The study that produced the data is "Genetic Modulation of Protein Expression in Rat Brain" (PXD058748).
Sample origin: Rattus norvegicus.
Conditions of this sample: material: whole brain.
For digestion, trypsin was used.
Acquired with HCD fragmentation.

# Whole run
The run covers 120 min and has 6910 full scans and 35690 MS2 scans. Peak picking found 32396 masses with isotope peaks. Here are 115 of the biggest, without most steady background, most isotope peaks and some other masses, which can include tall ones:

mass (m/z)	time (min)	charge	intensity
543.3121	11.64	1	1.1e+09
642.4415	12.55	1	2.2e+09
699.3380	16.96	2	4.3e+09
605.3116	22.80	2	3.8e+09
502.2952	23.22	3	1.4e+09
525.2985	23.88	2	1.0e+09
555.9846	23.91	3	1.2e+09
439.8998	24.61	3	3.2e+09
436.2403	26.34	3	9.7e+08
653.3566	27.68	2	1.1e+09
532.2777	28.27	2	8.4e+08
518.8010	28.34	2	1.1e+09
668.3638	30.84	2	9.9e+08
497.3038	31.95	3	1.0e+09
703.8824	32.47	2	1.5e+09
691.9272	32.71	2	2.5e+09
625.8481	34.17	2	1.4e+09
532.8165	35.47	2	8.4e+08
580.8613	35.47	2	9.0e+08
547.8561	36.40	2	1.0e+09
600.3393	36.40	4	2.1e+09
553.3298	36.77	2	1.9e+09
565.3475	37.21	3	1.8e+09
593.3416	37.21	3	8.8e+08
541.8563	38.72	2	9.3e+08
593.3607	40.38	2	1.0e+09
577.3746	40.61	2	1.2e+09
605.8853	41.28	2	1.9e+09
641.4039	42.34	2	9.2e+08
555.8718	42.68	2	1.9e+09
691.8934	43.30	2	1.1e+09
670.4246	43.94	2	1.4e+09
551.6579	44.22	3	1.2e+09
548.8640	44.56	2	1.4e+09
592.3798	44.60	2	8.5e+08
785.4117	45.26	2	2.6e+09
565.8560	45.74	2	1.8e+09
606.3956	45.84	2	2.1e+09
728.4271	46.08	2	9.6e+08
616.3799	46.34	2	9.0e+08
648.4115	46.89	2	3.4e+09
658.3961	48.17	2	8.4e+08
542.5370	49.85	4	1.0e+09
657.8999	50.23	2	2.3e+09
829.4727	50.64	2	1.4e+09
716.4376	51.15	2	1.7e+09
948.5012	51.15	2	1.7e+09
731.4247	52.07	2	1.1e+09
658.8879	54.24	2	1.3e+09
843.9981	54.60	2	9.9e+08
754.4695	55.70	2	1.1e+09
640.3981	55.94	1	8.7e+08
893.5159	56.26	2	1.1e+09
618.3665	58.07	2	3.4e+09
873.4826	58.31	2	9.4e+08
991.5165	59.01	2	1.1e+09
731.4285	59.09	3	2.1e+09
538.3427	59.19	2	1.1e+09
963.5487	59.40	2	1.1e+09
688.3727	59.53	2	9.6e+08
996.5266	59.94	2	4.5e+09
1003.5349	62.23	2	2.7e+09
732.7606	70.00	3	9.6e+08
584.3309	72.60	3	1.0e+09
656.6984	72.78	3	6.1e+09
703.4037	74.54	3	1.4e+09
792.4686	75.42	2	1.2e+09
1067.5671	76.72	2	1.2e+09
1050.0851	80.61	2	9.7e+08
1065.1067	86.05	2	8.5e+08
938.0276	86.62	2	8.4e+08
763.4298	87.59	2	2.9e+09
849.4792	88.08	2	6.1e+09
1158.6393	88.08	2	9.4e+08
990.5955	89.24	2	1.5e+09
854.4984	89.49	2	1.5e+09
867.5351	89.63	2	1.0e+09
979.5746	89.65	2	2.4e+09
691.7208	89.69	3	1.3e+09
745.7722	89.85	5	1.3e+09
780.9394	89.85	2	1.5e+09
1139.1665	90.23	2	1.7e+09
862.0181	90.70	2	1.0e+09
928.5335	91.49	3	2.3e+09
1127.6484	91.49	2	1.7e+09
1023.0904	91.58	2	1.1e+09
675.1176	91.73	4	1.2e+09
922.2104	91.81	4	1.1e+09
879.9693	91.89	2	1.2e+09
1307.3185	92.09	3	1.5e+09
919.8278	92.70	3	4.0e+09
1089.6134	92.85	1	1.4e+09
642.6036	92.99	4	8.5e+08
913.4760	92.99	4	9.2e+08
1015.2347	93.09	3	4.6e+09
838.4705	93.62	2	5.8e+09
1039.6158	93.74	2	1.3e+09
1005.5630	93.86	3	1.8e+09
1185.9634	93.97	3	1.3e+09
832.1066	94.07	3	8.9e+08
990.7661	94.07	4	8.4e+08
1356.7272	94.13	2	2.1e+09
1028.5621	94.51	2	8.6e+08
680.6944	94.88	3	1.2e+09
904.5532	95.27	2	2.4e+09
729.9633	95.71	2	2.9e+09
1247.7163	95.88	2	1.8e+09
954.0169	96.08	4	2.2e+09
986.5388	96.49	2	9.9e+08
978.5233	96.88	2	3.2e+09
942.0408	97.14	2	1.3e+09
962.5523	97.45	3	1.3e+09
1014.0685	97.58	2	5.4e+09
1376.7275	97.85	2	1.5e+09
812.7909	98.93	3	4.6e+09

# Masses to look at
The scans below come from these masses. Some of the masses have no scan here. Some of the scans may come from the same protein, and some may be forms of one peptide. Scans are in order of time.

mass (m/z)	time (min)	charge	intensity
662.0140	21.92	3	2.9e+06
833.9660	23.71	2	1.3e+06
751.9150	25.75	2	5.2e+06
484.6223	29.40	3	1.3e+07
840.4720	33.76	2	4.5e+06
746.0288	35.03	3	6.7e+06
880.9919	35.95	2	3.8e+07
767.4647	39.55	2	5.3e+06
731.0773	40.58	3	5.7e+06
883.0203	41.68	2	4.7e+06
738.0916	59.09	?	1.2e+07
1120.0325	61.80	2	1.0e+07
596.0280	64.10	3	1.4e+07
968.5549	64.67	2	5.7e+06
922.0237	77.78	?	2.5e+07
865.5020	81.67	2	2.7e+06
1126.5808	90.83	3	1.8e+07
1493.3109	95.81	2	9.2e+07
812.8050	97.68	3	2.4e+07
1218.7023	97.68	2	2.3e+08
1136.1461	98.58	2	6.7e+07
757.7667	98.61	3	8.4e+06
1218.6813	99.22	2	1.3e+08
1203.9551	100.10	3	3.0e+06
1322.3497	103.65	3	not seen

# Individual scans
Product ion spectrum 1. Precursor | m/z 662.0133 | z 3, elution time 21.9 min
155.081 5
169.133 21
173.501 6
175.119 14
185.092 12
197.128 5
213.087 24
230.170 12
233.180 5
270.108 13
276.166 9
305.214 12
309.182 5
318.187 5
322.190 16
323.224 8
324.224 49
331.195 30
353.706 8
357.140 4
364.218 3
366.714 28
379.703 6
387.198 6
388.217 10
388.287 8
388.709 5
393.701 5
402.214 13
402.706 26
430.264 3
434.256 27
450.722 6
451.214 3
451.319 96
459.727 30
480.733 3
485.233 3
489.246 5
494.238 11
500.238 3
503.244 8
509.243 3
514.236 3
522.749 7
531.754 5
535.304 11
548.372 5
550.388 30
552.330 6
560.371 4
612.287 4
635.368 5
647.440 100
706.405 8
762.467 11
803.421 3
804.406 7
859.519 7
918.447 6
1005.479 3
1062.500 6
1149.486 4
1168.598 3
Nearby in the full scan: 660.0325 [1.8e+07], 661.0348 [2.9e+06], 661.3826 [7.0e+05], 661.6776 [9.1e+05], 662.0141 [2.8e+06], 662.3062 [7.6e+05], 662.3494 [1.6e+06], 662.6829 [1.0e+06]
Top candidate: [TMTpro]-ETM[Oxidation]ANNSGPDPVK[TMTpro]
Assignment confidence: secure
Fragment annotation: 155.08 [int GP] | 169.13 [int PV-CO] | 185.09 [int PD-CO] | 197.13 [int PV] | 213.09 [int PD] | 270.11 [int GPD] | 305.21 [cleaved tag] | 324.22 [y3++] | 357.14 [int SGPD] | 430.26 [y5++] | 434.26 [b1] | 451.32 [y1] | 535.30 [b2] | 550.39 [y2] | 647.44 [y3] | 762.47 [y4] | 803.42 [b5-CH4SO] | 859.52 [y5]

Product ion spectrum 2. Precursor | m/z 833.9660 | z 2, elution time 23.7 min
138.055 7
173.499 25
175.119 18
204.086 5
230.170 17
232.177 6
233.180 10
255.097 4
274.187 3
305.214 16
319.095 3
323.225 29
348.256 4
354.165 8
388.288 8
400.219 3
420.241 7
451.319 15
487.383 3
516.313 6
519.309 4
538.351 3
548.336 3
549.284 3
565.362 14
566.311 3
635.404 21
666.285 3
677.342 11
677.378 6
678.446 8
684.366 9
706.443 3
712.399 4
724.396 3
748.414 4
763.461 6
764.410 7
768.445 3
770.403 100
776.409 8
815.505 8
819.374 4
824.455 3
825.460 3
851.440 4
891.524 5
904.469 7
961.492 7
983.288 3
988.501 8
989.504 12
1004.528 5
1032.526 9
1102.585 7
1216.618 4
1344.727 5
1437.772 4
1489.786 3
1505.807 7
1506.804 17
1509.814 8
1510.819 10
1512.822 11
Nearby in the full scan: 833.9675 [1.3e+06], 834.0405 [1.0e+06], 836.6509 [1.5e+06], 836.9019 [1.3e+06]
Top candidate: [TMTpro]-DEQVQGAPSK[TMTpro]
Assignment confidence: secure
Fragment annotation: 305.21 [cleaved tag] | 420.24 [b1] | 451.32 [y1] | 538.35 [y2] | 549.28 [b2] | 635.40 [y3] | 677.34 [b3] | 706.44 [y4] | 748.41 [a4] | 763.46 [y5] | 776.41 [b4] | 825.46 [parent-NH3++] | 891.52 [y6] | 904.47 [b5] | 961.49 [b6] | 1004.53 [a7] | 1032.53 [b7] | 1216.62 [b9]

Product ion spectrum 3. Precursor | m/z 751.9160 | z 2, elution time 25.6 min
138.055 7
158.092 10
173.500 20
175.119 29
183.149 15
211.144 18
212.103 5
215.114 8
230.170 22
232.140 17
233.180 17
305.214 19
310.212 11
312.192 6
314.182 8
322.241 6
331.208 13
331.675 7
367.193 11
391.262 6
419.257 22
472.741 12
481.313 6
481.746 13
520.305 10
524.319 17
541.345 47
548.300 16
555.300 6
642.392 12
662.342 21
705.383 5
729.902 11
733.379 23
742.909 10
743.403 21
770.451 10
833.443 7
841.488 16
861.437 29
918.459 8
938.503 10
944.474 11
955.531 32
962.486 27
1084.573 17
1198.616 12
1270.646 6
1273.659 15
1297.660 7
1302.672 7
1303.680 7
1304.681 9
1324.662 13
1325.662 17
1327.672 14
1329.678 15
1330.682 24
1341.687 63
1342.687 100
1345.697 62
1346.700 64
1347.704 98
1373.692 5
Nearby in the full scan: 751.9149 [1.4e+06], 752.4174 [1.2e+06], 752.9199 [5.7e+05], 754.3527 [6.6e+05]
Top candidate: [TMTpro]-NENAQTPLVGR
Assignment confidence: secure
Fragment annotation: 158.09 [y1-NH3] | 175.12 [y1] | 215.11 [y2-NH3] | 232.14 [y2] | 305.21 [cleaved tag] | 310.21 [int PLV] | 312.19 [int TPL] | 314.18 [y3-NH3] | 331.21 [y3] | 391.26 [a1] | 419.26 [b1] | 520.31 [a2] | 524.32 [y5-NH3] | 541.35 [y5] | 548.30 [b2] | 642.39 [y6] | 662.34 [b3] | 705.38 [a4] | 733.38 [b4] | 742.91 [parent-H2O++] | 743.40 [parent-NH3++] | 770.45 [y7] | 833.44 [a5] | 841.49 [y8] | 861.44 [b5] | 938.50 [y9-NH3] | 944.47 [b6-H2O] | 955.53 [y9] | 962.49 [b6] | 1084.57 [y10]

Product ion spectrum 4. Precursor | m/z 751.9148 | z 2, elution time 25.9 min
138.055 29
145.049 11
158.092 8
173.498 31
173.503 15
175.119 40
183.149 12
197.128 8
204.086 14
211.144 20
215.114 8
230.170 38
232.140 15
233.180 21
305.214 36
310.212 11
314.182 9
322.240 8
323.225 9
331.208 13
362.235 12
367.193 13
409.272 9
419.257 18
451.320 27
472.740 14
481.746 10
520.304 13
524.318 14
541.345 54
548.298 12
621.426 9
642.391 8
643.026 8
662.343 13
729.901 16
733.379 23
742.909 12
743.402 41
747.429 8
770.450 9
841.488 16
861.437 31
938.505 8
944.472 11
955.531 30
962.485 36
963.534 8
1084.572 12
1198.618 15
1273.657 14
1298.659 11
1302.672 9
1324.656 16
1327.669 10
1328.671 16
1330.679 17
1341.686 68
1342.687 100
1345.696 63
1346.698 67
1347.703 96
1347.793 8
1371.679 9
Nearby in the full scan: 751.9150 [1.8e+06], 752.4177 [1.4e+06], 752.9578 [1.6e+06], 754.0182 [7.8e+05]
Same precursor as scan 3 and at about the same time. Shared peaks include that scan's y2, y3, y5, y6, y7, y8, y9 and y10.
Top candidate: [TMTpro]-NENAQTPLVGR
Assignment confidence: secure
Fragment annotation: 158.09 [y1-NH3] | 175.12 [y1] | 215.11 [y2-NH3] | 232.14 [y2] | 305.21 [cleaved tag] | 310.21 [int PLV] | 314.18 [y3-NH3] | 331.21 [y3] | 419.26 [b1] | 520.30 [a2] | 524.32 [y5-NH3] | 541.35 [y5] | 548.30 [b2] | 642.39 [y6] | 662.34 [b3] | 733.38 [b4] | 742.91 [parent-H2O++] | 743.40 [parent-NH3++] | 770.45 [y7] | 841.49 [y8] | 861.44 [b5] | 938.51 [y9-NH3] | 944.47 [b6-H2O] | 955.53 [y9] | 962.49 [b6] | 1084.57 [y10]

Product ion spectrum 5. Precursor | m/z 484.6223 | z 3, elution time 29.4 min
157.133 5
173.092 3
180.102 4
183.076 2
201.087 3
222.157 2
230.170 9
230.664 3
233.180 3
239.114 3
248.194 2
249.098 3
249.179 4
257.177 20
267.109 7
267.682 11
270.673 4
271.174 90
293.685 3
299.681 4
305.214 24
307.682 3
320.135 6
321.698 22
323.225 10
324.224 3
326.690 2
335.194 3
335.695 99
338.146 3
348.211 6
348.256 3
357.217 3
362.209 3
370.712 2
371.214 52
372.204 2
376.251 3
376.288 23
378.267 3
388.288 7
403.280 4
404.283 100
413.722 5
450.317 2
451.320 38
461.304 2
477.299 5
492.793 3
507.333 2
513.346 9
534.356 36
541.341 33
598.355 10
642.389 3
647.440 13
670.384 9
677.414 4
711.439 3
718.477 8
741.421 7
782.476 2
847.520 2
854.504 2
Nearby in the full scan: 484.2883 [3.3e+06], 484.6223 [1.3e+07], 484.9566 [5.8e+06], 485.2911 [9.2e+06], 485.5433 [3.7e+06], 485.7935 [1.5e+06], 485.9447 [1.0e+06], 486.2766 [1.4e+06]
Top candidate: [TMTpro]-VHEALM[Oxidation]K[TMTpro]
Assignment confidence: secure
Fragment annotation: 173.09 [int EA-CO] | 183.08 [int EA-H2O] | 201.09 [int EA] | 239.11 [int HE-CO] | 249.10 [int HE-H2O] | 267.11 [int HE] | 267.68 [y2-CH4SO++] | 271.17 [b2++] | 299.68 [y2++] | 305.21 [cleaved tag] | 320.14 [int HEA-H2O] | 326.69 [b3-H2O++] | 335.70 [b3++] | 338.15 [int HEA] | 362.21 [b4-H2O++] | 371.21 [b4++] | 376.29 [a1] | 404.28 [b1] | 451.32 [y1] | 513.35 [a2] | 534.36 [y2-CH4SO] | 541.34 [b2] | 598.36 [y2] | 642.39 [a3] | 647.44 [y3-CH4SO] | 670.38 [b3] | 711.44 [y3] | 718.48 [y4-CH4SO] | 741.42 [b4] | 782.48 [y4] | 847.52 [y5-CH4SO] | 854.50 [b5]

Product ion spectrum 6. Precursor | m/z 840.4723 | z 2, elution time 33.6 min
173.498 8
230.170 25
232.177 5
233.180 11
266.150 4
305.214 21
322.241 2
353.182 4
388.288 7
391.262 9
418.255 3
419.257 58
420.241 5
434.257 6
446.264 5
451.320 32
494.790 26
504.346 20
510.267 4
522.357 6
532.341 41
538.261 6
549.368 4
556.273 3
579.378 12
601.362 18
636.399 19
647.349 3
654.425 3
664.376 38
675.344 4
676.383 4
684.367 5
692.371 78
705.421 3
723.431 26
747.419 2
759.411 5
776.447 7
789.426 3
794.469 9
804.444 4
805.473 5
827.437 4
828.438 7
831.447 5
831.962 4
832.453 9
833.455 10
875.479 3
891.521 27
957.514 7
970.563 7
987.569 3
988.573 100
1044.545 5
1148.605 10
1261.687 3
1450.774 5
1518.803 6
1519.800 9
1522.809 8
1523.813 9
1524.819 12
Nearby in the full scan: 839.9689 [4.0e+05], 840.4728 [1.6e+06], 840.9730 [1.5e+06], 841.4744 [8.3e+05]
Top candidate: [TMTpro]-NLC[Carbamidomethyl]PPASGGAK[TMTpro]
Assignment confidence: secure
Fragment annotation: 266.15 [int PPA] | 305.21 [cleaved tag] | 353.18 [int PPAS] | 391.26 [a1] | 419.26 [b1] | 446.26 [y7++] | 451.32 [y1] | 494.79 [y8++] | 504.35 [a2] | 522.36 [y2] | 532.34 [b2] | 579.38 [y3] | 636.40 [y4] | 664.38 [a3] | 675.34 [b3-NH3] | 692.37 [b3] | 705.42 [y5-H2O] | 723.43 [y5] | 789.43 [b4] | 794.47 [y6] | 831.96 [parent-NH3++] | 891.52 [y7] | 957.51 [b6] | 970.56 [y8-H2O] | 988.57 [y8] | 1044.55 [b7] | 1148.61 [y9] | 1261.69 [y10]

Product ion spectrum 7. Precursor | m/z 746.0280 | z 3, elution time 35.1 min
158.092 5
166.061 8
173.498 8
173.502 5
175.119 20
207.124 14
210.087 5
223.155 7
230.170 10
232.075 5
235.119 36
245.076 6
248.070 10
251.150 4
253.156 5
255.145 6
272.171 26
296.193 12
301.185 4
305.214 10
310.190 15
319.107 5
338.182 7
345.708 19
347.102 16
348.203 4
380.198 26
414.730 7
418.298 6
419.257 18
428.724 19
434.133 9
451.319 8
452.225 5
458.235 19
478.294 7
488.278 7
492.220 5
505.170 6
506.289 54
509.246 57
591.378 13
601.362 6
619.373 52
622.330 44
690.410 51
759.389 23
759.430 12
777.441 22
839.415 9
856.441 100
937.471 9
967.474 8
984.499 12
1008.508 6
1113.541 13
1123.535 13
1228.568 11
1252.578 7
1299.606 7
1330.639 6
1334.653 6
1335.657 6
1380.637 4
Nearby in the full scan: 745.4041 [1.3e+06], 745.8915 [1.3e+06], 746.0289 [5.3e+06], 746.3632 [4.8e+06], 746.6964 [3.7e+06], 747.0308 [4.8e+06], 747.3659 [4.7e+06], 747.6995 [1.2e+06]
Top candidate: [TMTpro]-NSIASC[Carbamidomethyl]ADEQPHIGNYR
Assignment confidence: secure
Fragment annotation: 158.09 [y1-NH3] | 175.12 [y1] | 207.12 [int PH-CO] | 223.16 [int HI-CO] | 232.08 [int C[Carbamidomethyl]A] | 235.12 [int PH] | 245.08 [int DE] | 248.07 [int SC[Carbamidomethyl]] | 251.15 [int HI] | 305.21 [cleaved tag] | 319.11 [int ASC[Carbamidomethyl]] | 338.18 [y2] | 347.10 [int C[Carbamidomethyl]AD] | 348.20 [int PHI] | 380.20 [y6++] | 419.26 [b1] | 428.72 [y7++] | 434.13 [int SC[Carbamidomethyl]AD] | 452.23 [y3] | 478.29 [a2] | 488.28 [b2-H2O] | 492.22 [y4-NH3] | 506.29 [b2] | 509.25 [y4] | 591.38 [a3] | 601.36 [b3-H2O] | 619.37 [b3] | 622.33 [y5] | 690.41 [b4] | 759.39 [y6] | 759.43 [b5-H2O] | 777.44 [b5] | 839.42 [y7-NH3] | 856.44 [y7] | 937.47 [b6] | 967.47 [y8-NH3] | 984.50 [y8] | 1008.51 [b7] | 1113.54 [y9] | 1123.54 [b8] | 1228.57 [y10] | 1252.58 [b9] | 1299.61 [y11] | 1380.64 [b10]

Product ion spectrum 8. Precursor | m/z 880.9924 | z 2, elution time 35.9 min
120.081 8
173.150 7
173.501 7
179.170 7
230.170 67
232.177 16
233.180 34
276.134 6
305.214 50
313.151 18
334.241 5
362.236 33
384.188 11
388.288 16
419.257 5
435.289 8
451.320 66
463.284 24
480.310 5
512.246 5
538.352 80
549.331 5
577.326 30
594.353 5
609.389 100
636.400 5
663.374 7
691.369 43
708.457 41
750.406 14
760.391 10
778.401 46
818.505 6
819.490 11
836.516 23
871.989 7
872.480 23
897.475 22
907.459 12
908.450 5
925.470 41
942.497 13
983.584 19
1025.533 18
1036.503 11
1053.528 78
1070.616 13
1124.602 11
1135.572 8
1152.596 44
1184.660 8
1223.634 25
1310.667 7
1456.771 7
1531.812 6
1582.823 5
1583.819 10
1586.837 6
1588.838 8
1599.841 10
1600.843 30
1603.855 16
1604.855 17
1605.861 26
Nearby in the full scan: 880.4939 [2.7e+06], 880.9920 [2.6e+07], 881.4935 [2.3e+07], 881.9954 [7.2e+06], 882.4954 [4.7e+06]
Top candidate: [TMTpro]-GTNNSFQVASK[TMTpro]
Assignment confidence: secure
Fragment annotation: 120.08 [imm F] | 276.13 [int FQ] | 305.21 [cleaved tag] | 334.24 [a1] | 362.24 [b1] | 435.29 [a2] | 451.32 [y1] | 463.28 [b2] | 538.35 [y2] | 549.33 [a3] | 577.33 [b3] | 609.39 [y3] | 663.37 [a4] | 691.37 [b4] | 708.46 [y4] | 750.41 [a5] | 760.39 [b5-H2O] | 778.40 [b5] | 818.51 [y5-H2O] | 819.49 [y5-NH3] | 836.52 [y5] | 871.99 [parent-H2O++] | 872.48 [parent-NH3++] | 897.48 [a6] | 907.46 [b6-H2O] | 908.45 [b6-NH3] | 925.47 [b6] | 983.58 [y6] | 1025.53 [a7] | 1036.50 [b7-NH3] | 1053.53 [b7] | 1070.62 [y7] | 1124.60 [a8] | 1135.57 [b8-NH3] | 1152.60 [b8] | 1184.66 [y8] | 1223.63 [b9] | 1310.67 [b10]

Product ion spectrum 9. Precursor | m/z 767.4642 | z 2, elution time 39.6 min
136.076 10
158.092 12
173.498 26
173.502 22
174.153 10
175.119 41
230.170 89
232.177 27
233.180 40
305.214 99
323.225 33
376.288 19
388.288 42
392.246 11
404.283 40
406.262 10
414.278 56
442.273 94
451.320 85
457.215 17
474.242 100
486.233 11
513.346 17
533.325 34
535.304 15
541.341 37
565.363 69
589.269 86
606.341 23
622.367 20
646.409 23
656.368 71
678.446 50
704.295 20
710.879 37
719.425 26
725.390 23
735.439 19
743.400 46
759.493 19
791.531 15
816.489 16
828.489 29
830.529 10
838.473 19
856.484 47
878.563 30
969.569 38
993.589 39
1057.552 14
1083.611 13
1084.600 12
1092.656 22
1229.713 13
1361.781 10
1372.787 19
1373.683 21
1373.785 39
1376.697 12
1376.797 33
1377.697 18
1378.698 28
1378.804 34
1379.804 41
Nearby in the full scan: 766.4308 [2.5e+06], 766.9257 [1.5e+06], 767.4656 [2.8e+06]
Top candidate: [TMTpro]-HVDSIINK[TMTpro]
Assignment confidence: secure
Fragment annotation: 305.21 [cleaved tag] | 414.28 [a1] | 442.27 [b1] | 451.32 [y1] | 513.35 [a2] | 541.34 [b2] | 565.36 [y2] | 656.37 [b3] | 678.45 [y3] | 725.39 [b4-H2O] | 743.40 [b4] | 791.53 [y4] | 828.49 [a5] | 838.47 [b5-H2O] | 856.48 [b5] | 878.56 [y5] | 969.57 [b6] | 993.59 [y6] | 1083.61 [b7] | 1092.66 [y7]

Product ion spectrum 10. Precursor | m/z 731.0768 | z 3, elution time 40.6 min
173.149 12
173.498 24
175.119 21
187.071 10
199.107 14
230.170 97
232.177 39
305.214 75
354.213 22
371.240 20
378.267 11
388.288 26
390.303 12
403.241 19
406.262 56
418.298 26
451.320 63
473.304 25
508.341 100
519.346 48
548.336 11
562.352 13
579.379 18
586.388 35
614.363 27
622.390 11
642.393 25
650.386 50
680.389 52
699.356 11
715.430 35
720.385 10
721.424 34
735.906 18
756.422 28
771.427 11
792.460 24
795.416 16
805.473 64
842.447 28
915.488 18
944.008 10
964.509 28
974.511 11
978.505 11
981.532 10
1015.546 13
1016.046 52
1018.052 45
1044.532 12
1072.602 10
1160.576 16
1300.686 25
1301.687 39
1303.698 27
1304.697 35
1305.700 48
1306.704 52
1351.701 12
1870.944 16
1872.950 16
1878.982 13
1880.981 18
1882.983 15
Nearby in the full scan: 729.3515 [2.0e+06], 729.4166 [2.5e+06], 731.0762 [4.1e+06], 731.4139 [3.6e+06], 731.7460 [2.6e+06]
Top candidate: [TMTpro]-TLMAAGDK[TMTpro]DGDGK[TMTpro]
Assignment confidence: secure
Fragment annotation: 305.21 [cleaved tag] | 378.27 [a1] | 406.26 [b1] | 451.32 [y1] | 508.34 [y2] | 519.35 [b2] | 614.36 [y6++] | 622.39 [a3] | 650.39 [b3] | 680.39 [y4] | 720.39 [int GDK[TMTpro]D] | 721.42 [b4] | 735.91 [y9++] | 756.42 [b9++] | 771.43 [y10++] | 792.46 [b5] | 795.42 [y5] | 842.45 [b11++] | 964.51 [b7]
Likely also present: [TMTpro]-IESGEGTIPVR (2+), giving 175.12 [y1] | 371.24 [y3] | 642.39 [y6] | 915.49 [y9] | 978.51 [b7] | 1044.53 [y10]

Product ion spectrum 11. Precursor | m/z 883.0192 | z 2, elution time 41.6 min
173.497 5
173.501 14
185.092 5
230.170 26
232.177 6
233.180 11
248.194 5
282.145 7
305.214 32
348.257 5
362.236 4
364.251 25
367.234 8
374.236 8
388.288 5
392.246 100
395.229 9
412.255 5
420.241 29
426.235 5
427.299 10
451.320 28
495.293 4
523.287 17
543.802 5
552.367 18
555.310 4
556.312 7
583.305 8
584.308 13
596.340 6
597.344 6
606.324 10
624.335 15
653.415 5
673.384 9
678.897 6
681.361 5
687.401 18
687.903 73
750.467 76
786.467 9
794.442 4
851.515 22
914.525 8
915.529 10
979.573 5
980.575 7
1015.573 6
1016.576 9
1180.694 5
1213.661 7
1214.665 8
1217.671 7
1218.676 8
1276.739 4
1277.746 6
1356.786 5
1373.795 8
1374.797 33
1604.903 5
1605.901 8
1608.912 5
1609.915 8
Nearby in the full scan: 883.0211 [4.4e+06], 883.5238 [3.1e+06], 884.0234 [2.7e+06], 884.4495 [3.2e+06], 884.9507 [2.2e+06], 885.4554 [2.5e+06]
Top candidate: [TMTpro]-SPPSLQTPTTK[TMTpro]
Assignment confidence: secure
Fragment annotation: 185.09 [int PS] | 282.15 [int PPS] | 305.21 [cleaved tag] | 364.25 [a1] | 392.25 [b1] | 395.23 [int PPSL] | 426.24 [int PSLQ] | 451.32 [y1] | 523.29 [int PPSLQ] | 552.37 [y2] | 624.34 [int PPSLQT] | 653.42 [y3] | 673.38 [b4] | 687.40 [y10++] | 750.47 [y4] | 786.47 [b5] | 851.52 [y5] | 914.53 [b6] | 979.57 [y6] | 1015.57 [b7] | 1276.74 [y9] | 1277.75 [y9 M+1] | 1373.80 [y10]

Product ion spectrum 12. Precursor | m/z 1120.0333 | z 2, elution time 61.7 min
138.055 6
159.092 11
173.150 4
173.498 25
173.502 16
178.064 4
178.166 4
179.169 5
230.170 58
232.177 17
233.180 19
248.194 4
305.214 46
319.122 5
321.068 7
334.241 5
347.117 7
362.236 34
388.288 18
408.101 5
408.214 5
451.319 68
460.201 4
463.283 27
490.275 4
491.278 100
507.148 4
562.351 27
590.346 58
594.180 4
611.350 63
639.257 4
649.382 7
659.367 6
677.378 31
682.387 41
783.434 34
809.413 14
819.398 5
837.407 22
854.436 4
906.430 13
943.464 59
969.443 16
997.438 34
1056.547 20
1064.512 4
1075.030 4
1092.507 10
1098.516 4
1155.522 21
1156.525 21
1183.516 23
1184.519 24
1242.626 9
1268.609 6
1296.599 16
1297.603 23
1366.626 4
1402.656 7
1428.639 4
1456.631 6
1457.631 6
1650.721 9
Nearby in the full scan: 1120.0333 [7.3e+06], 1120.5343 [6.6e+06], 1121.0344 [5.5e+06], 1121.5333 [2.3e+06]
Top candidate: [TMTpro]-GEVSC[Carbamidomethyl]C[Carbamidomethyl]WIC[Carbamidomethyl]TAC[Carbamidomethyl]K[TMTpro]
Assignment confidence: secure
Fragment annotation: 159.09 [imm W] | 305.21 [cleaved tag] | 319.12 [int C[Carbamidomethyl]W-CO] | 321.07 [int C[Carbamidomethyl]C[Carbamidomethyl]] | 334.24 [a1] | 347.12 [int C[Carbamidomethyl]W] | 362.24 [b1] | 408.10 [int SC[Carbamidomethyl]C[Carbamidomethyl]] | 451.32 [y1] | 460.20 [int C[Carbamidomethyl]WI] | 463.28 [a2] | 491.28 [b2] | 507.15 [int C[Carbamidomethyl]C[Carbamidomethyl]W] | 562.35 [a3] | 590.35 [b3] | 594.18 [int SC[Carbamidomethyl]C[Carbamidomethyl]W] | 611.35 [y2] | 649.38 [a4] | 659.37 [b4-H2O] | 677.38 [b4] | 682.39 [y3] | 783.43 [y4] | 809.41 [a5] | 819.40 [b5-H2O] | 837.41 [b5] | 943.46 [y5] | 969.44 [a6] | 997.44 [b6] | 1056.55 [y6] | 1155.52 [a7] | 1156.53 [a7 M+1] | 1183.52 [b7] | 1184.52 [b7 M+1] | 1242.63 [y7] | 1268.61 [a8] | 1296.60 [b8] | 1297.60 [b8 M+1] | 1402.66 [y8] | 1428.64 [a9] | 1456.63 [b9] | 1457.63 [b9 M+1]

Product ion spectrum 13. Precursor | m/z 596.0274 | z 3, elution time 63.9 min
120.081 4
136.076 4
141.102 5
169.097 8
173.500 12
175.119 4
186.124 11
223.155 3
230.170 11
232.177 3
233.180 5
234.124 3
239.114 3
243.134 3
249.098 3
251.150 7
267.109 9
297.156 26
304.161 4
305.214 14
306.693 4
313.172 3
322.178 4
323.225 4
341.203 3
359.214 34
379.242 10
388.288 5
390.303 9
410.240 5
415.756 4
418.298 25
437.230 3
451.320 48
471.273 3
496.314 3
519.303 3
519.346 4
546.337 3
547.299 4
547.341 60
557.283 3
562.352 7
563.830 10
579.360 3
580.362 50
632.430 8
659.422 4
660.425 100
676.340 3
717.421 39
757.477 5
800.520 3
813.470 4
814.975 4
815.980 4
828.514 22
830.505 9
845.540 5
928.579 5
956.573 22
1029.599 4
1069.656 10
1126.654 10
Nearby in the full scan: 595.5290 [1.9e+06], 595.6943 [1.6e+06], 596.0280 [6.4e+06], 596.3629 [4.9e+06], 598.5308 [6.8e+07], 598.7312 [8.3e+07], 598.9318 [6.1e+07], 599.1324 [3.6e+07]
Top candidate: [TMTpro]-IELPAQLHEK[TMTpro]
Assignment confidence: secure
Fragment annotation: 141.10 [int PA-CO] | 169.10 [int PA] | 223.16 [int LH-CO] | 239.11 [int HE-CO] | 243.13 [int EL] | 249.10 [int HE-H2O] | 251.15 [int LH] | 267.11 [int HE] | 297.16 [int PAQ] | 305.21 [cleaved tag] | 359.21 [y3++] | 390.30 [a1] | 410.24 [int LPAQ] | 415.76 [y4++] | 418.30 [b1] | 451.32 [y1] | 471.27 [y5-NH3++] | 519.35 [a2] | 547.30 [int PAQLH] | 547.34 [b2] | 562.35 [y2-H2O] | 563.83 [y7++] | 580.36 [y2] | 632.43 [a3] | 660.43 [b3] | 676.34 [int PAQLHE] | 717.42 [y3] | 757.48 [b4] | 800.52 [a5] | 813.47 [y4-NH3] | 828.51 [b5] | 830.51 [y4] | 928.58 [a6] | 956.57 [b6] | 1029.60 [y6] | 1069.66 [b7] | 1126.65 [y7]

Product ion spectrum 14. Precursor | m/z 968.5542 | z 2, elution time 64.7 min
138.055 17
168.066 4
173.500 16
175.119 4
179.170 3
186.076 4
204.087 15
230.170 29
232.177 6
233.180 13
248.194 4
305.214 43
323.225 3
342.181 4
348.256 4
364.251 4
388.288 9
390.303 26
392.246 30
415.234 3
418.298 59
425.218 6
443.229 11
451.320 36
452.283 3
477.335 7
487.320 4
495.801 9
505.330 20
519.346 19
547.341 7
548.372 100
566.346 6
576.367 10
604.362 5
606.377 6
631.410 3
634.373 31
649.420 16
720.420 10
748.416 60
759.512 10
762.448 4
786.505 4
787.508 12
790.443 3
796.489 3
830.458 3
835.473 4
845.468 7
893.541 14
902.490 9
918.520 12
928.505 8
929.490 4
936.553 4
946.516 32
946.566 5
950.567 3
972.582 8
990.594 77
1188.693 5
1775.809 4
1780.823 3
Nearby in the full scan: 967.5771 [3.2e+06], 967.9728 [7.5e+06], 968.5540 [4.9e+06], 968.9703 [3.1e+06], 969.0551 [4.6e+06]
Top candidate: [TMTpro]-SLENPTPPFTPK[TMTpro]
Assignment confidence: secure
Fragment annotation: 305.21 [cleaved tag] | 342.18 [int PPF] | 364.25 [a1] | 392.25 [b1] | 443.23 [int TPPF] | 451.32 [y1] | 477.34 [a2] | 487.32 [b2-H2O] | 495.80 [y6++] | 505.33 [b2] | 548.37 [y2] | 606.38 [a3] | 631.41 [y3-H2O] | 634.37 [b3] | 649.42 [y3] | 720.42 [a4] | 748.42 [b4] | 796.49 [y4] | 845.47 [b5] | 893.54 [y5] | 918.52 [a6] | 928.51 [b6-H2O] | 929.49 [b6-NH3] | 946.52 [b6] | 972.58 [y6-H2O] | 990.59 [y6] | 1188.69 [y8]

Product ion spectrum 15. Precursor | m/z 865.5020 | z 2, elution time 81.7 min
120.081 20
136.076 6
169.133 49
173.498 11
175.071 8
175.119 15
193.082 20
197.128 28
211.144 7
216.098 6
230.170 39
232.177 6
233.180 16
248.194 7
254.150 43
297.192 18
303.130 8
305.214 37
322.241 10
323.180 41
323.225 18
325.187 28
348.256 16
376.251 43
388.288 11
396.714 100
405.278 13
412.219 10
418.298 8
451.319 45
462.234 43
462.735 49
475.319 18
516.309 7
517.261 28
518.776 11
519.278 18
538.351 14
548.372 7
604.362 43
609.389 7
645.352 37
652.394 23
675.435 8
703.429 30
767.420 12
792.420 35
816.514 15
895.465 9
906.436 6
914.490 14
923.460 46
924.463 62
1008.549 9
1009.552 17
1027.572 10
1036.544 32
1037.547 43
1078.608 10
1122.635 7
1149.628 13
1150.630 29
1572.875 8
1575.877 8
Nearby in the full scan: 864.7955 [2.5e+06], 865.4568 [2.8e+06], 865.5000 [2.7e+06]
Top candidate: [TMTpro]-AVEVLFDNSK[TMTpro]
Assignment confidence: secure
Fragment annotation: 120.08 [imm F] | 305.21 [cleaved tag] | 348.26 [a1] | 376.25 [b1] | 451.32 [y1] | 475.32 [b2] | 538.35 [y2] | 604.36 [b3] | 652.39 [y3] | 675.44 [a4] | 703.43 [b4] | 767.42 [y4] | 816.51 [b5] | 914.49 [y5] | 1027.57 [y6] | 1078.61 [b7]

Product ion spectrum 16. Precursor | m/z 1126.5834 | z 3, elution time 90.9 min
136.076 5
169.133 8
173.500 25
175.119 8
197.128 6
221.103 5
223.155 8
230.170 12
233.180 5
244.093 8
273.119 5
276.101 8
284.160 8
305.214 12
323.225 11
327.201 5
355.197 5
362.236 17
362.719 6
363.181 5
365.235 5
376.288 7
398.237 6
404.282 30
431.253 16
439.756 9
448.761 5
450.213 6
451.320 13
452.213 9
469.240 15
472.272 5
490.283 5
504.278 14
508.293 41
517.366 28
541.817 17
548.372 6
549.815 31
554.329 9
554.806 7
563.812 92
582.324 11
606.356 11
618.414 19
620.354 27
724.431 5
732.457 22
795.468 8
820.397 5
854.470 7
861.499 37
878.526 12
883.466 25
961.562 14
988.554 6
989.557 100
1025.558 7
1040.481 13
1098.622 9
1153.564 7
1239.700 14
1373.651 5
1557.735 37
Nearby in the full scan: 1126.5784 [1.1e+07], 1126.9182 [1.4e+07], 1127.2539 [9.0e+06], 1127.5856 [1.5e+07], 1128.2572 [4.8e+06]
Top candidate: [TMTpro]-VLTNEQHIPVSANLPSGYLGYQELSMGR
Assignment confidence: secure
Fragment annotation: 136.08 [imm Y] | 169.13 [int PV-CO] | 175.12 [y1] | 197.13 [int PV] | 244.09 [int NE] | 273.12 [int SAN] | 276.10 [int SMG] | 284.16 [int PVS] | 305.21 [cleaved tag] | 355.20 [int PVSA] | 363.18 [y3] | 376.29 [a1] | 404.28 [b1] | 450.21 [y4] | 469.24 [int PVSAN] | 517.37 [b2] | 554.81 [b7-H2O++] | 563.81 [b7++] | 582.32 [int PVSANL] | 618.41 [b3] | 620.35 [b8++] | 732.46 [b4] | 820.40 [y7] | 854.47 [b13++] | 861.50 [b5] | 961.56 [a6] | 989.56 [b6] | 1040.48 [y9] | 1153.56 [y10] | 1239.70 [b8] | 1373.65 [y12] | 1557.74 [y14]

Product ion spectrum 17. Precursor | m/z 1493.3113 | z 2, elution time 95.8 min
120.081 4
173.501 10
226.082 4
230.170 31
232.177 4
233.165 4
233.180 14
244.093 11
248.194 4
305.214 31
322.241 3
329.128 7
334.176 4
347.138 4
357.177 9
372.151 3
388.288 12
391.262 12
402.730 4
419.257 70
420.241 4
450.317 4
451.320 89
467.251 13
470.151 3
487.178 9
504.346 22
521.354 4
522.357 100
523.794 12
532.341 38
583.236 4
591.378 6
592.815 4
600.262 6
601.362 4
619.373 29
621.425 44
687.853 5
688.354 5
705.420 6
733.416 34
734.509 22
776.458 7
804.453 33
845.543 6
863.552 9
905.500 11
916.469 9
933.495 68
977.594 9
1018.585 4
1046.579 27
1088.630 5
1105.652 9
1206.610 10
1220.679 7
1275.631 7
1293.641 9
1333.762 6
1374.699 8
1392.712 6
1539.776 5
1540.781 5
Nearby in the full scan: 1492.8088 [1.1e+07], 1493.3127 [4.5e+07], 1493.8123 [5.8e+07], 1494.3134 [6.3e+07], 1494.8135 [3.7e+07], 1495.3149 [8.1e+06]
Top candidate: [TMTpro]-NLSNAEIC[Carbamidomethyl]SVFLLDQNELVAK[TMTpro]
Assignment confidence: secure
Fragment annotation: 120.08 [imm F] | 244.09 [int DQ] | 305.21 [cleaved tag] | 329.13 [int C[Carbamidomethyl]SV-H2O] | 334.18 [int SVF] | 347.14 [int C[Carbamidomethyl]SV] | 357.18 [int LDQ] | 372.15 [int QNE] | 391.26 [a1] | 419.26 [b1] | 451.32 [y1] | 487.18 [int DQNE] | 504.35 [a2] | 522.36 [y2] | 532.34 [b2] | 591.38 [a3] | 601.36 [b3-H2O] | 619.37 [b3] | 621.43 [y3] | 705.42 [a4] | 733.42 [b4] | 734.51 [y4] | 776.46 [a5] | 804.45 [b5] | 845.54 [y5-H2O] | 863.55 [y5] | 905.50 [a6] | 916.47 [b6-NH3] | 933.50 [b6] | 977.59 [y6] | 1018.59 [a7] | 1046.58 [b7] | 1088.63 [y7-NH3] | 1105.65 [y7] | 1206.61 [b8] | 1220.68 [y8] | 1275.63 [b9-H2O] | 1293.64 [b9] | 1333.76 [y9] | 1374.70 [b10-H2O] | 1392.71 [b10] | 1539.78 [b11] | 1540.78 [b11 M+1]

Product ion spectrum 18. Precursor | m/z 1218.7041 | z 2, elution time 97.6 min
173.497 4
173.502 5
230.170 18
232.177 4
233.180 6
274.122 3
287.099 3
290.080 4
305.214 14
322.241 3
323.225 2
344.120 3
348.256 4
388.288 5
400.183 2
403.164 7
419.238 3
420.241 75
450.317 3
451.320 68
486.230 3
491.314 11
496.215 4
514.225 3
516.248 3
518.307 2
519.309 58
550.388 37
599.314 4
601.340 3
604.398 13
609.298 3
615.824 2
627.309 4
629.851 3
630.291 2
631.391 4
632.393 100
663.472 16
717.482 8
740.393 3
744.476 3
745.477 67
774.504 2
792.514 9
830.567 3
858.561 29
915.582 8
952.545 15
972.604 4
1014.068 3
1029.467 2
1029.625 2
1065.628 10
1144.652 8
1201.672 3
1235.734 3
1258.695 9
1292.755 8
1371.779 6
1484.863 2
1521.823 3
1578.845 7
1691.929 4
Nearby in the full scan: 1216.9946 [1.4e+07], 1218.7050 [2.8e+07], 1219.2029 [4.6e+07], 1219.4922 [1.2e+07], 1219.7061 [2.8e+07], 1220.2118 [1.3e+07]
Top candidate: [TMTpro]-DVLILGGGDGGILC[Carbamidomethyl]EIVK[TMTpro]
Assignment confidence: secure
Fragment annotation: 274.12 [int LC[Carbamidomethyl]] | 287.10 [int GGGD] | 290.08 [int C[Carbamidomethyl]E] | 305.21 [cleaved tag] | 403.16 [int LC[Carbamidomethyl]E] | 420.24 [b1] | 451.32 [y1] | 491.31 [a2] | 516.25 [int ILC[Carbamidomethyl]E] | 519.31 [b2] | 550.39 [y2] | 604.40 [a3] | 632.39 [b3] | 663.47 [y3] | 717.48 [a4] | 745.48 [b4] | 774.50 [y4-H2O] | 792.51 [y4] | 830.57 [a5] | 858.56 [b5] | 915.58 [b6] | 952.55 [y5] | 972.60 [b7] | 1029.63 [b8] | 1065.63 [y6] | 1144.65 [b9] | 1201.67 [b10] | 1235.73 [y8] | 1258.70 [b11] | 1292.76 [y9] | 1371.78 [b12] | 1484.86 [b13] | 1521.82 [y12] | 1578.85 [y13] | 1691.93 [y14]

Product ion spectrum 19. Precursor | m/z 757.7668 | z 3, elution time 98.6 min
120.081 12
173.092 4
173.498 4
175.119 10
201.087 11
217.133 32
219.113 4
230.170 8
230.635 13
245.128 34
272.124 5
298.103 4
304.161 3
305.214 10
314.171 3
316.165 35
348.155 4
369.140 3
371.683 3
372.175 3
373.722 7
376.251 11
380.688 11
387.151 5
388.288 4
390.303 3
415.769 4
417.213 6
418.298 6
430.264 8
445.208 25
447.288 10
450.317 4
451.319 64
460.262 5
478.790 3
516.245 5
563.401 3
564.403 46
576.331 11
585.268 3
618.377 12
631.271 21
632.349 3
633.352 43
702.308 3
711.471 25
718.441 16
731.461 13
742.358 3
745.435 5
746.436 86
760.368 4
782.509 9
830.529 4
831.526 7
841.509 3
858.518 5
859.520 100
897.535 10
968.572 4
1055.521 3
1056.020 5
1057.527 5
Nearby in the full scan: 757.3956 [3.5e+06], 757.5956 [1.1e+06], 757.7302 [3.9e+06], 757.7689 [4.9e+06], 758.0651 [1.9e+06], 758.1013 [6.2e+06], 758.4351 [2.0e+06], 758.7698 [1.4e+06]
Top candidate: [TMTpro]-AAEGLLPFAEADAFLK[TMTpro]
Assignment confidence: secure
Fragment annotation: 120.08 [imm F] | 173.09 [int AE-CO] | 201.09 [int AE] | 217.13 [int PF-CO] | 219.11 [int FA] | 245.13 [int PF] | 272.12 [int AEA] | 305.21 [cleaved tag] | 316.17 [int PFA] | 348.16 [int FAE] | 376.25 [b1] | 387.15 [int AEAD] | 445.21 [int PFAE] | 447.29 [b2] | 451.32 [y1] | 516.25 [int PFAEA] | 564.40 [y2] | 576.33 [b3] | 631.27 [int PFAEAD] | 633.35 [b4] | 711.47 [y3] | 718.44 [a5] | 746.44 [b5] | 782.51 [y4] | 831.53 [a6] | 841.51 [b6-H2O] | 859.52 [b6] | 897.54 [y5] | 968.57 [y6]

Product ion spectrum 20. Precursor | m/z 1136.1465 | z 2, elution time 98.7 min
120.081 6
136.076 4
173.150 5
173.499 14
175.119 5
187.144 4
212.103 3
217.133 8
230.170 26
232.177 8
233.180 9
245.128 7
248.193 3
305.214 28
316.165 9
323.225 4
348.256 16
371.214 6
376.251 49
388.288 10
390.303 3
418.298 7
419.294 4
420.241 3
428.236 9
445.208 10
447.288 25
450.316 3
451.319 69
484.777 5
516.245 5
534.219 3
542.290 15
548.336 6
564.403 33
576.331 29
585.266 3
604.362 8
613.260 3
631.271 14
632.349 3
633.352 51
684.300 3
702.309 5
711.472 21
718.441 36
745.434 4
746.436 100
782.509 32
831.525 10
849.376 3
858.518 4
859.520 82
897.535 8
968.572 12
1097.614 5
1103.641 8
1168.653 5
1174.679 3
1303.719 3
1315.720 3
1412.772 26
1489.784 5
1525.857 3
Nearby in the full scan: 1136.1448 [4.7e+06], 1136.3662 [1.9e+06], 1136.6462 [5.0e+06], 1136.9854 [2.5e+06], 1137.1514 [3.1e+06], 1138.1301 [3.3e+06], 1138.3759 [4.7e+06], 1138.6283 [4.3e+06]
The same neutral mass as scan 19, in a different charge state and at about the same time. Recurring here: scan 19's b5, b6, y1, y2, y3, y4, y5 and y6.
Top candidate: [TMTpro]-AAEGLLPFAEADAFLK[TMTpro]
Assignment confidence: secure
Fragment annotation: 120.08 [imm F] | 217.13 [int PF-CO] | 245.13 [int PF] | 305.21 [cleaved tag] | 316.17 [int PFA] | 348.26 [a1] | 376.25 [b1] | 419.29 [a2] | 445.21 [int PFAE] | 447.29 [b2] | 451.32 [y1] | 516.25 [int PFAEA] | 548.34 [a3] | 564.40 [y2] | 576.33 [b3] | 631.27 [int PFAEAD] | 633.35 [b4] | 711.47 [y3] | 718.44 [a5] | 746.44 [b5] | 782.51 [y4] | 831.53 [a6] | 859.52 [b6] | 897.54 [y5] | 968.57 [y6] | 1097.61 [y7] | 1103.64 [b8] | 1168.65 [y8] | 1174.68 [b9] | 1303.72 [b10] | 1315.72 [y9] | 1412.77 [y10] | 1489.78 [b12] | 1525.86 [y11]

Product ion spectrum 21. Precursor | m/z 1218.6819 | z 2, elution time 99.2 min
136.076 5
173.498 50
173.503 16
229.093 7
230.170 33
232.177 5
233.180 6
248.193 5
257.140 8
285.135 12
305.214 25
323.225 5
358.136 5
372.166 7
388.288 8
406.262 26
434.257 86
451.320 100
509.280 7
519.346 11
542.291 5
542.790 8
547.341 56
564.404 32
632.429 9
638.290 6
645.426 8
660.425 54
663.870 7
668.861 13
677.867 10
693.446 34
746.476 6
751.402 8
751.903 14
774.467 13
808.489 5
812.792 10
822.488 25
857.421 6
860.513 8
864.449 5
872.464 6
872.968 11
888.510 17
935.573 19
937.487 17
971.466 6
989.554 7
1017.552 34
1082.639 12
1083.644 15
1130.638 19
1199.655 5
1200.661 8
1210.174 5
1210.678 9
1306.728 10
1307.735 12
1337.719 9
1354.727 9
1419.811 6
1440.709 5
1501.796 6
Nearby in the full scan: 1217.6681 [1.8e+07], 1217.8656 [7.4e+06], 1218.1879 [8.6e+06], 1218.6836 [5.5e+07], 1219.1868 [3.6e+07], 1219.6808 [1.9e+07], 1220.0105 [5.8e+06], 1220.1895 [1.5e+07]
Top candidate: [TMTpro]-ELINNELSHFLEEIK[TMTpro]
Assignment confidence: secure
Fragment annotation: 229.09 [int NN] | 257.14 [int HF-CO] | 285.14 [int HF] | 305.21 [cleaved tag] | 358.14 [int NNE] | 372.17 [int SHF] | 406.26 [a1] | 434.26 [b1] | 451.32 [y1] | 519.35 [a2] | 547.34 [b2] | 564.40 [y2] | 632.43 [a3] | 660.43 [b3] | 668.86 [b9-H2O++] | 677.87 [b9++] | 693.45 [y3] | 746.48 [a4] | 751.40 [b10++] | 751.90 [b10++ M+1] | 774.47 [b4] | 822.49 [y4] | 860.51 [a5] | 872.46 [b12++] | 872.97 [b12++ M+1] | 888.51 [b5] | 935.57 [y5] | 989.55 [a6] | 1017.55 [b6] | 1082.64 [y6] | 1083.64 [y6 M+1] | 1130.64 [b7] | 1199.66 [b8-H2O] | 1200.66 [b8-H2O M+1] | 1210.17 [parent-NH3++] | 1210.68 [parent-NH3++ M+1] | 1306.73 [y8] | 1307.74 [y8 M+1] | 1354.73 [b9] | 1419.81 [y9] | 1501.80 [b10]

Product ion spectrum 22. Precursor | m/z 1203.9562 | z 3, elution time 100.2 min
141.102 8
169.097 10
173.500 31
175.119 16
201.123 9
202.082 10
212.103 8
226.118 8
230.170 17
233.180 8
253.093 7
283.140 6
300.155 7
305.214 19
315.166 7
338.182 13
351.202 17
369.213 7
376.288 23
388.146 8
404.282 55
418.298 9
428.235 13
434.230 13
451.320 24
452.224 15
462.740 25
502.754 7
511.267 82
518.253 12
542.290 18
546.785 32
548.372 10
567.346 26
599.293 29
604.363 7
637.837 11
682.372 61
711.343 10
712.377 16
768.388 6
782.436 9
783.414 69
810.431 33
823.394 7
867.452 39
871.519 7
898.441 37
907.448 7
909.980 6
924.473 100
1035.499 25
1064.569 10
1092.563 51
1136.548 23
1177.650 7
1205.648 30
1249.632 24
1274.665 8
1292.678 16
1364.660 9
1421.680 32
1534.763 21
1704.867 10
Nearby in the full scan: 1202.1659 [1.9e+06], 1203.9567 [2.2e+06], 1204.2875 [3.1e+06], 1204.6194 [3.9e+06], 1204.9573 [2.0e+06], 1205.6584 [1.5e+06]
Top candidate: [TMTpro]-VYDQGGPALSLNSGELGLLGDLTHDAIFNYR
Assignment confidence: secure
Fragment annotation: 141.10 [int PA-CO] | 169.10 [int PA] | 175.12 [y1] | 201.12 [int LS] | 202.08 [int NS] | 212.10 [int GGP] | 226.12 [int GPA] | 253.09 [int HD] | 283.14 [int GGPA] | 300.16 [int GEL] | 305.21 [cleaved tag] | 315.17 [int SLN] | 338.18 [y2] | 369.21 [int PALS] | 376.29 [a1] | 388.15 [int NSGE] | 404.28 [b1] | 452.22 [y3] | 518.25 [y8++] | 567.35 [b2] | 599.29 [y4] | 682.37 [b3] | 711.34 [y12++] | 712.38 [y5] | 782.44 [a4] | 783.41 [y6] | 810.43 [b4] | 867.45 [b5] | 898.44 [y7] | 907.45 [b6-NH3] | 924.47 [b6] | 1035.50 [y8] | 1064.57 [a8] | 1092.56 [b8] | 1136.55 [y9] | 1177.65 [a9] | 1205.65 [b9] | 1249.63 [y10] | 1274.67 [b10-H2O] | 1292.68 [b10] | 1364.66 [y11] | 1421.68 [y12] | 1534.76 [y13] | 1704.87 [y15]

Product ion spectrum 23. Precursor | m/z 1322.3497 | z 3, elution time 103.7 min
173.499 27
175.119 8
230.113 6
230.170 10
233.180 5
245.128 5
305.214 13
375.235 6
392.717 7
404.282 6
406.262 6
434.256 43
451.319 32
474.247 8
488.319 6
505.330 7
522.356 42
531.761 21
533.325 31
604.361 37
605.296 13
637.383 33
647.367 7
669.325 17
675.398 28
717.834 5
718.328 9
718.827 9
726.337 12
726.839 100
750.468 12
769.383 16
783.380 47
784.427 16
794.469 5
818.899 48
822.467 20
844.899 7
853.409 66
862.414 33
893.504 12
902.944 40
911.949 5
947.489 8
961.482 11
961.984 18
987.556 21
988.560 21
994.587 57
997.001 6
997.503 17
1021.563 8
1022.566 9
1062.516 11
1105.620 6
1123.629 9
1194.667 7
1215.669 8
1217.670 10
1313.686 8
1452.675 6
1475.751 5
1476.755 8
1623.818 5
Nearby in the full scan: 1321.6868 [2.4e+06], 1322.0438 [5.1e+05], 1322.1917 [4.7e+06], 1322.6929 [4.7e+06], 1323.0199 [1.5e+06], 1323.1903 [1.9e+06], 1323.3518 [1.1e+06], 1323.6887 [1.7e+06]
Top candidate: [TMTpro]-VENHYDFQDIASVVALTQTYATAEPFIDAK[TMTpro]
Assignment confidence: secure
Fragment annotation: 230.11 [int TQ] | 245.13 [int PF] | 305.21 [cleaved tag] | 392.72 [b4++] | 404.28 [b1] | 451.32 [y1] | 474.25 [b5++] | 505.33 [a2] | 522.36 [y2] | 531.76 [b6++] | 533.33 [b2] | 605.30 [b7++] | 637.38 [y3] | 647.37 [b3] | 669.33 [b8++] | 717.83 [b9-H2O++] | 718.33 [b9-NH3++] | 718.83 [b9-NH3++ M+1] | 726.84 [b9++] | 750.47 [y4] | 783.38 [b10++] | 784.43 [b4] | 818.90 [b11++] | 853.41 [b12-H2O++] | 862.41 [b12++] | 902.94 [b13-H2O++] | 911.95 [b13++] | 947.49 [b5] | 961.48 [b14++] | 961.98 [b14++ M+1] | 994.59 [y6] | 997.00 [b15++] | 1062.52 [b6] | 1105.62 [y7-H2O] | 1123.63 [y7] | 1194.67 [y8] | 1452.68 [b9]
Likely also present: [TMTpro]-EVAAFAQFGSDLDAATQQLLSR (2+), giving 175.12 [y1] | 375.24 [y3] | 488.32 [y4] | 604.36 [b3] | 675.40 [b4] | 822.47 [b5] | 893.50 [b6] | 987.56 [y9] | 1021.56 [b7] | 1215.67 [y11]

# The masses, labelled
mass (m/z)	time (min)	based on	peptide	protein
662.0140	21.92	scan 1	[TMTpro]-ETM[Oxidation]ANNSGPDPVK[TMTpro]	Map7d1
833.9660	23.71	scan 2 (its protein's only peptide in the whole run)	[TMTpro]-DEQVQGAPSK[TMTpro]	Pcsk1 (rests on one peptide)
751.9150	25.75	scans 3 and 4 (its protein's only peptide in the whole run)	[TMTpro]-NENAQTPLVGR	Lpcat2 (rests on one peptide)
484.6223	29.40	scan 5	[TMTpro]-VHEALM[Oxidation]K[TMTpro]	Slc4a10
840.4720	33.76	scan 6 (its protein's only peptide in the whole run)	[TMTpro]-NLC[Carbamidomethyl]PPASGGAK[TMTpro]	Plxna2 (rests on one peptide)
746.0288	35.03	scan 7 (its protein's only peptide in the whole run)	[TMTpro]-NSIASC[Carbamidomethyl]ADEQPHIGNYR	Mark3 (rests on one peptide)
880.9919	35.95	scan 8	[TMTpro]-GTNNSFQVASK[TMTpro]	Pde2a
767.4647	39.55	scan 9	[TMTpro]-HVDSIINK[TMTpro]	Map7d1
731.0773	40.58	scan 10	[TMTpro]-TLMAAGDK[TMTpro]DGDGK[TMTpro]	Pvalb
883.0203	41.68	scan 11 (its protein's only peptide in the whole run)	[TMTpro]-SPPSLQTPTTK[TMTpro]	Mta3 (rests on one peptide)
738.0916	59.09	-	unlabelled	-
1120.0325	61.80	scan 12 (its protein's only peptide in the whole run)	[TMTpro]-GEVSC[Carbamidomethyl]C[Carbamidomethyl]WIC[Carbamidomethyl]TAC[Carbamidomethyl]K[TMTpro]	Grm1 (rests on one peptide)
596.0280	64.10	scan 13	[TMTpro]-IELPAQLHEK[TMTpro]	Dock9
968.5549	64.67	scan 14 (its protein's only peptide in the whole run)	[TMTpro]-SLENPTPPFTPK[TMTpro]	Arhgef11 (rests on one peptide)
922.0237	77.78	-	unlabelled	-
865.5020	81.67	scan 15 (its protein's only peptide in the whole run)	[TMTpro]-AVEVLFDNSK[TMTpro]	Rsl1d1 (rests on one peptide)
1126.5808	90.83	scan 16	[TMTpro]-VLTNEQHIPVSANLPSGYLGYQELSMGR	Dock9
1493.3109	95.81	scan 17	[TMTpro]-NLSNAEIC[Carbamidomethyl]SVFLLDQNELVAK[TMTpro]	Pde2a
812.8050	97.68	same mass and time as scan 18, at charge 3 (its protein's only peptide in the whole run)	[TMTpro]-DVLILGGGDGGILC[Carbamidomethyl]EIVK[TMTpro]	Sms (rests on one peptide)
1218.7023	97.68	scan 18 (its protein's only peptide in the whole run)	[TMTpro]-DVLILGGGDGGILC[Carbamidomethyl]EIVK[TMTpro]	Sms (rests on one peptide)
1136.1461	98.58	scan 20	[TMTpro]-AAEGLLPFAEADAFLK[TMTpro]	Map7d1
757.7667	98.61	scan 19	[TMTpro]-AAEGLLPFAEADAFLK[TMTpro]	Map7d1
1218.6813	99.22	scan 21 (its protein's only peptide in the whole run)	[TMTpro]-ELINNELSHFLEEIK[TMTpro]	S100b (rests on one peptide)
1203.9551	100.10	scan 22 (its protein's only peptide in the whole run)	[TMTpro]-VYDQGGPALSLNSGELGLLGDLTHDAIFNYR	Fv1 (rests on one peptide)
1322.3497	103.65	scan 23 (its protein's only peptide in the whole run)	[TMTpro]-VENHYDFQDIASVVALTQTYATAEPFIDAK[TMTpro]	Syn2 (rests on one peptide)

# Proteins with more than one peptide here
- Scans 1, 9, 19 and 20: 3 peptides of MAP7 domain-containing protein 1 (Map7d1, A0A8I5ZM56). These scans cover residues 263-270, 743-755 and 821-836 of its 849 residues.
- Scans 8 and 17: 2 peptides of cGMP-dependent 3',5'-cyclic phosphodiesterase (Pde2a, Q01062). These scans cover residues 411-431 and 690-700 of its 928 residues.
- Scans 13 and 16: 2 peptides of Dedicator of cytokinesis 9 (Dock9, F1LSM8). These scans cover residues 713-722 and 765-792 of its 2116 residues.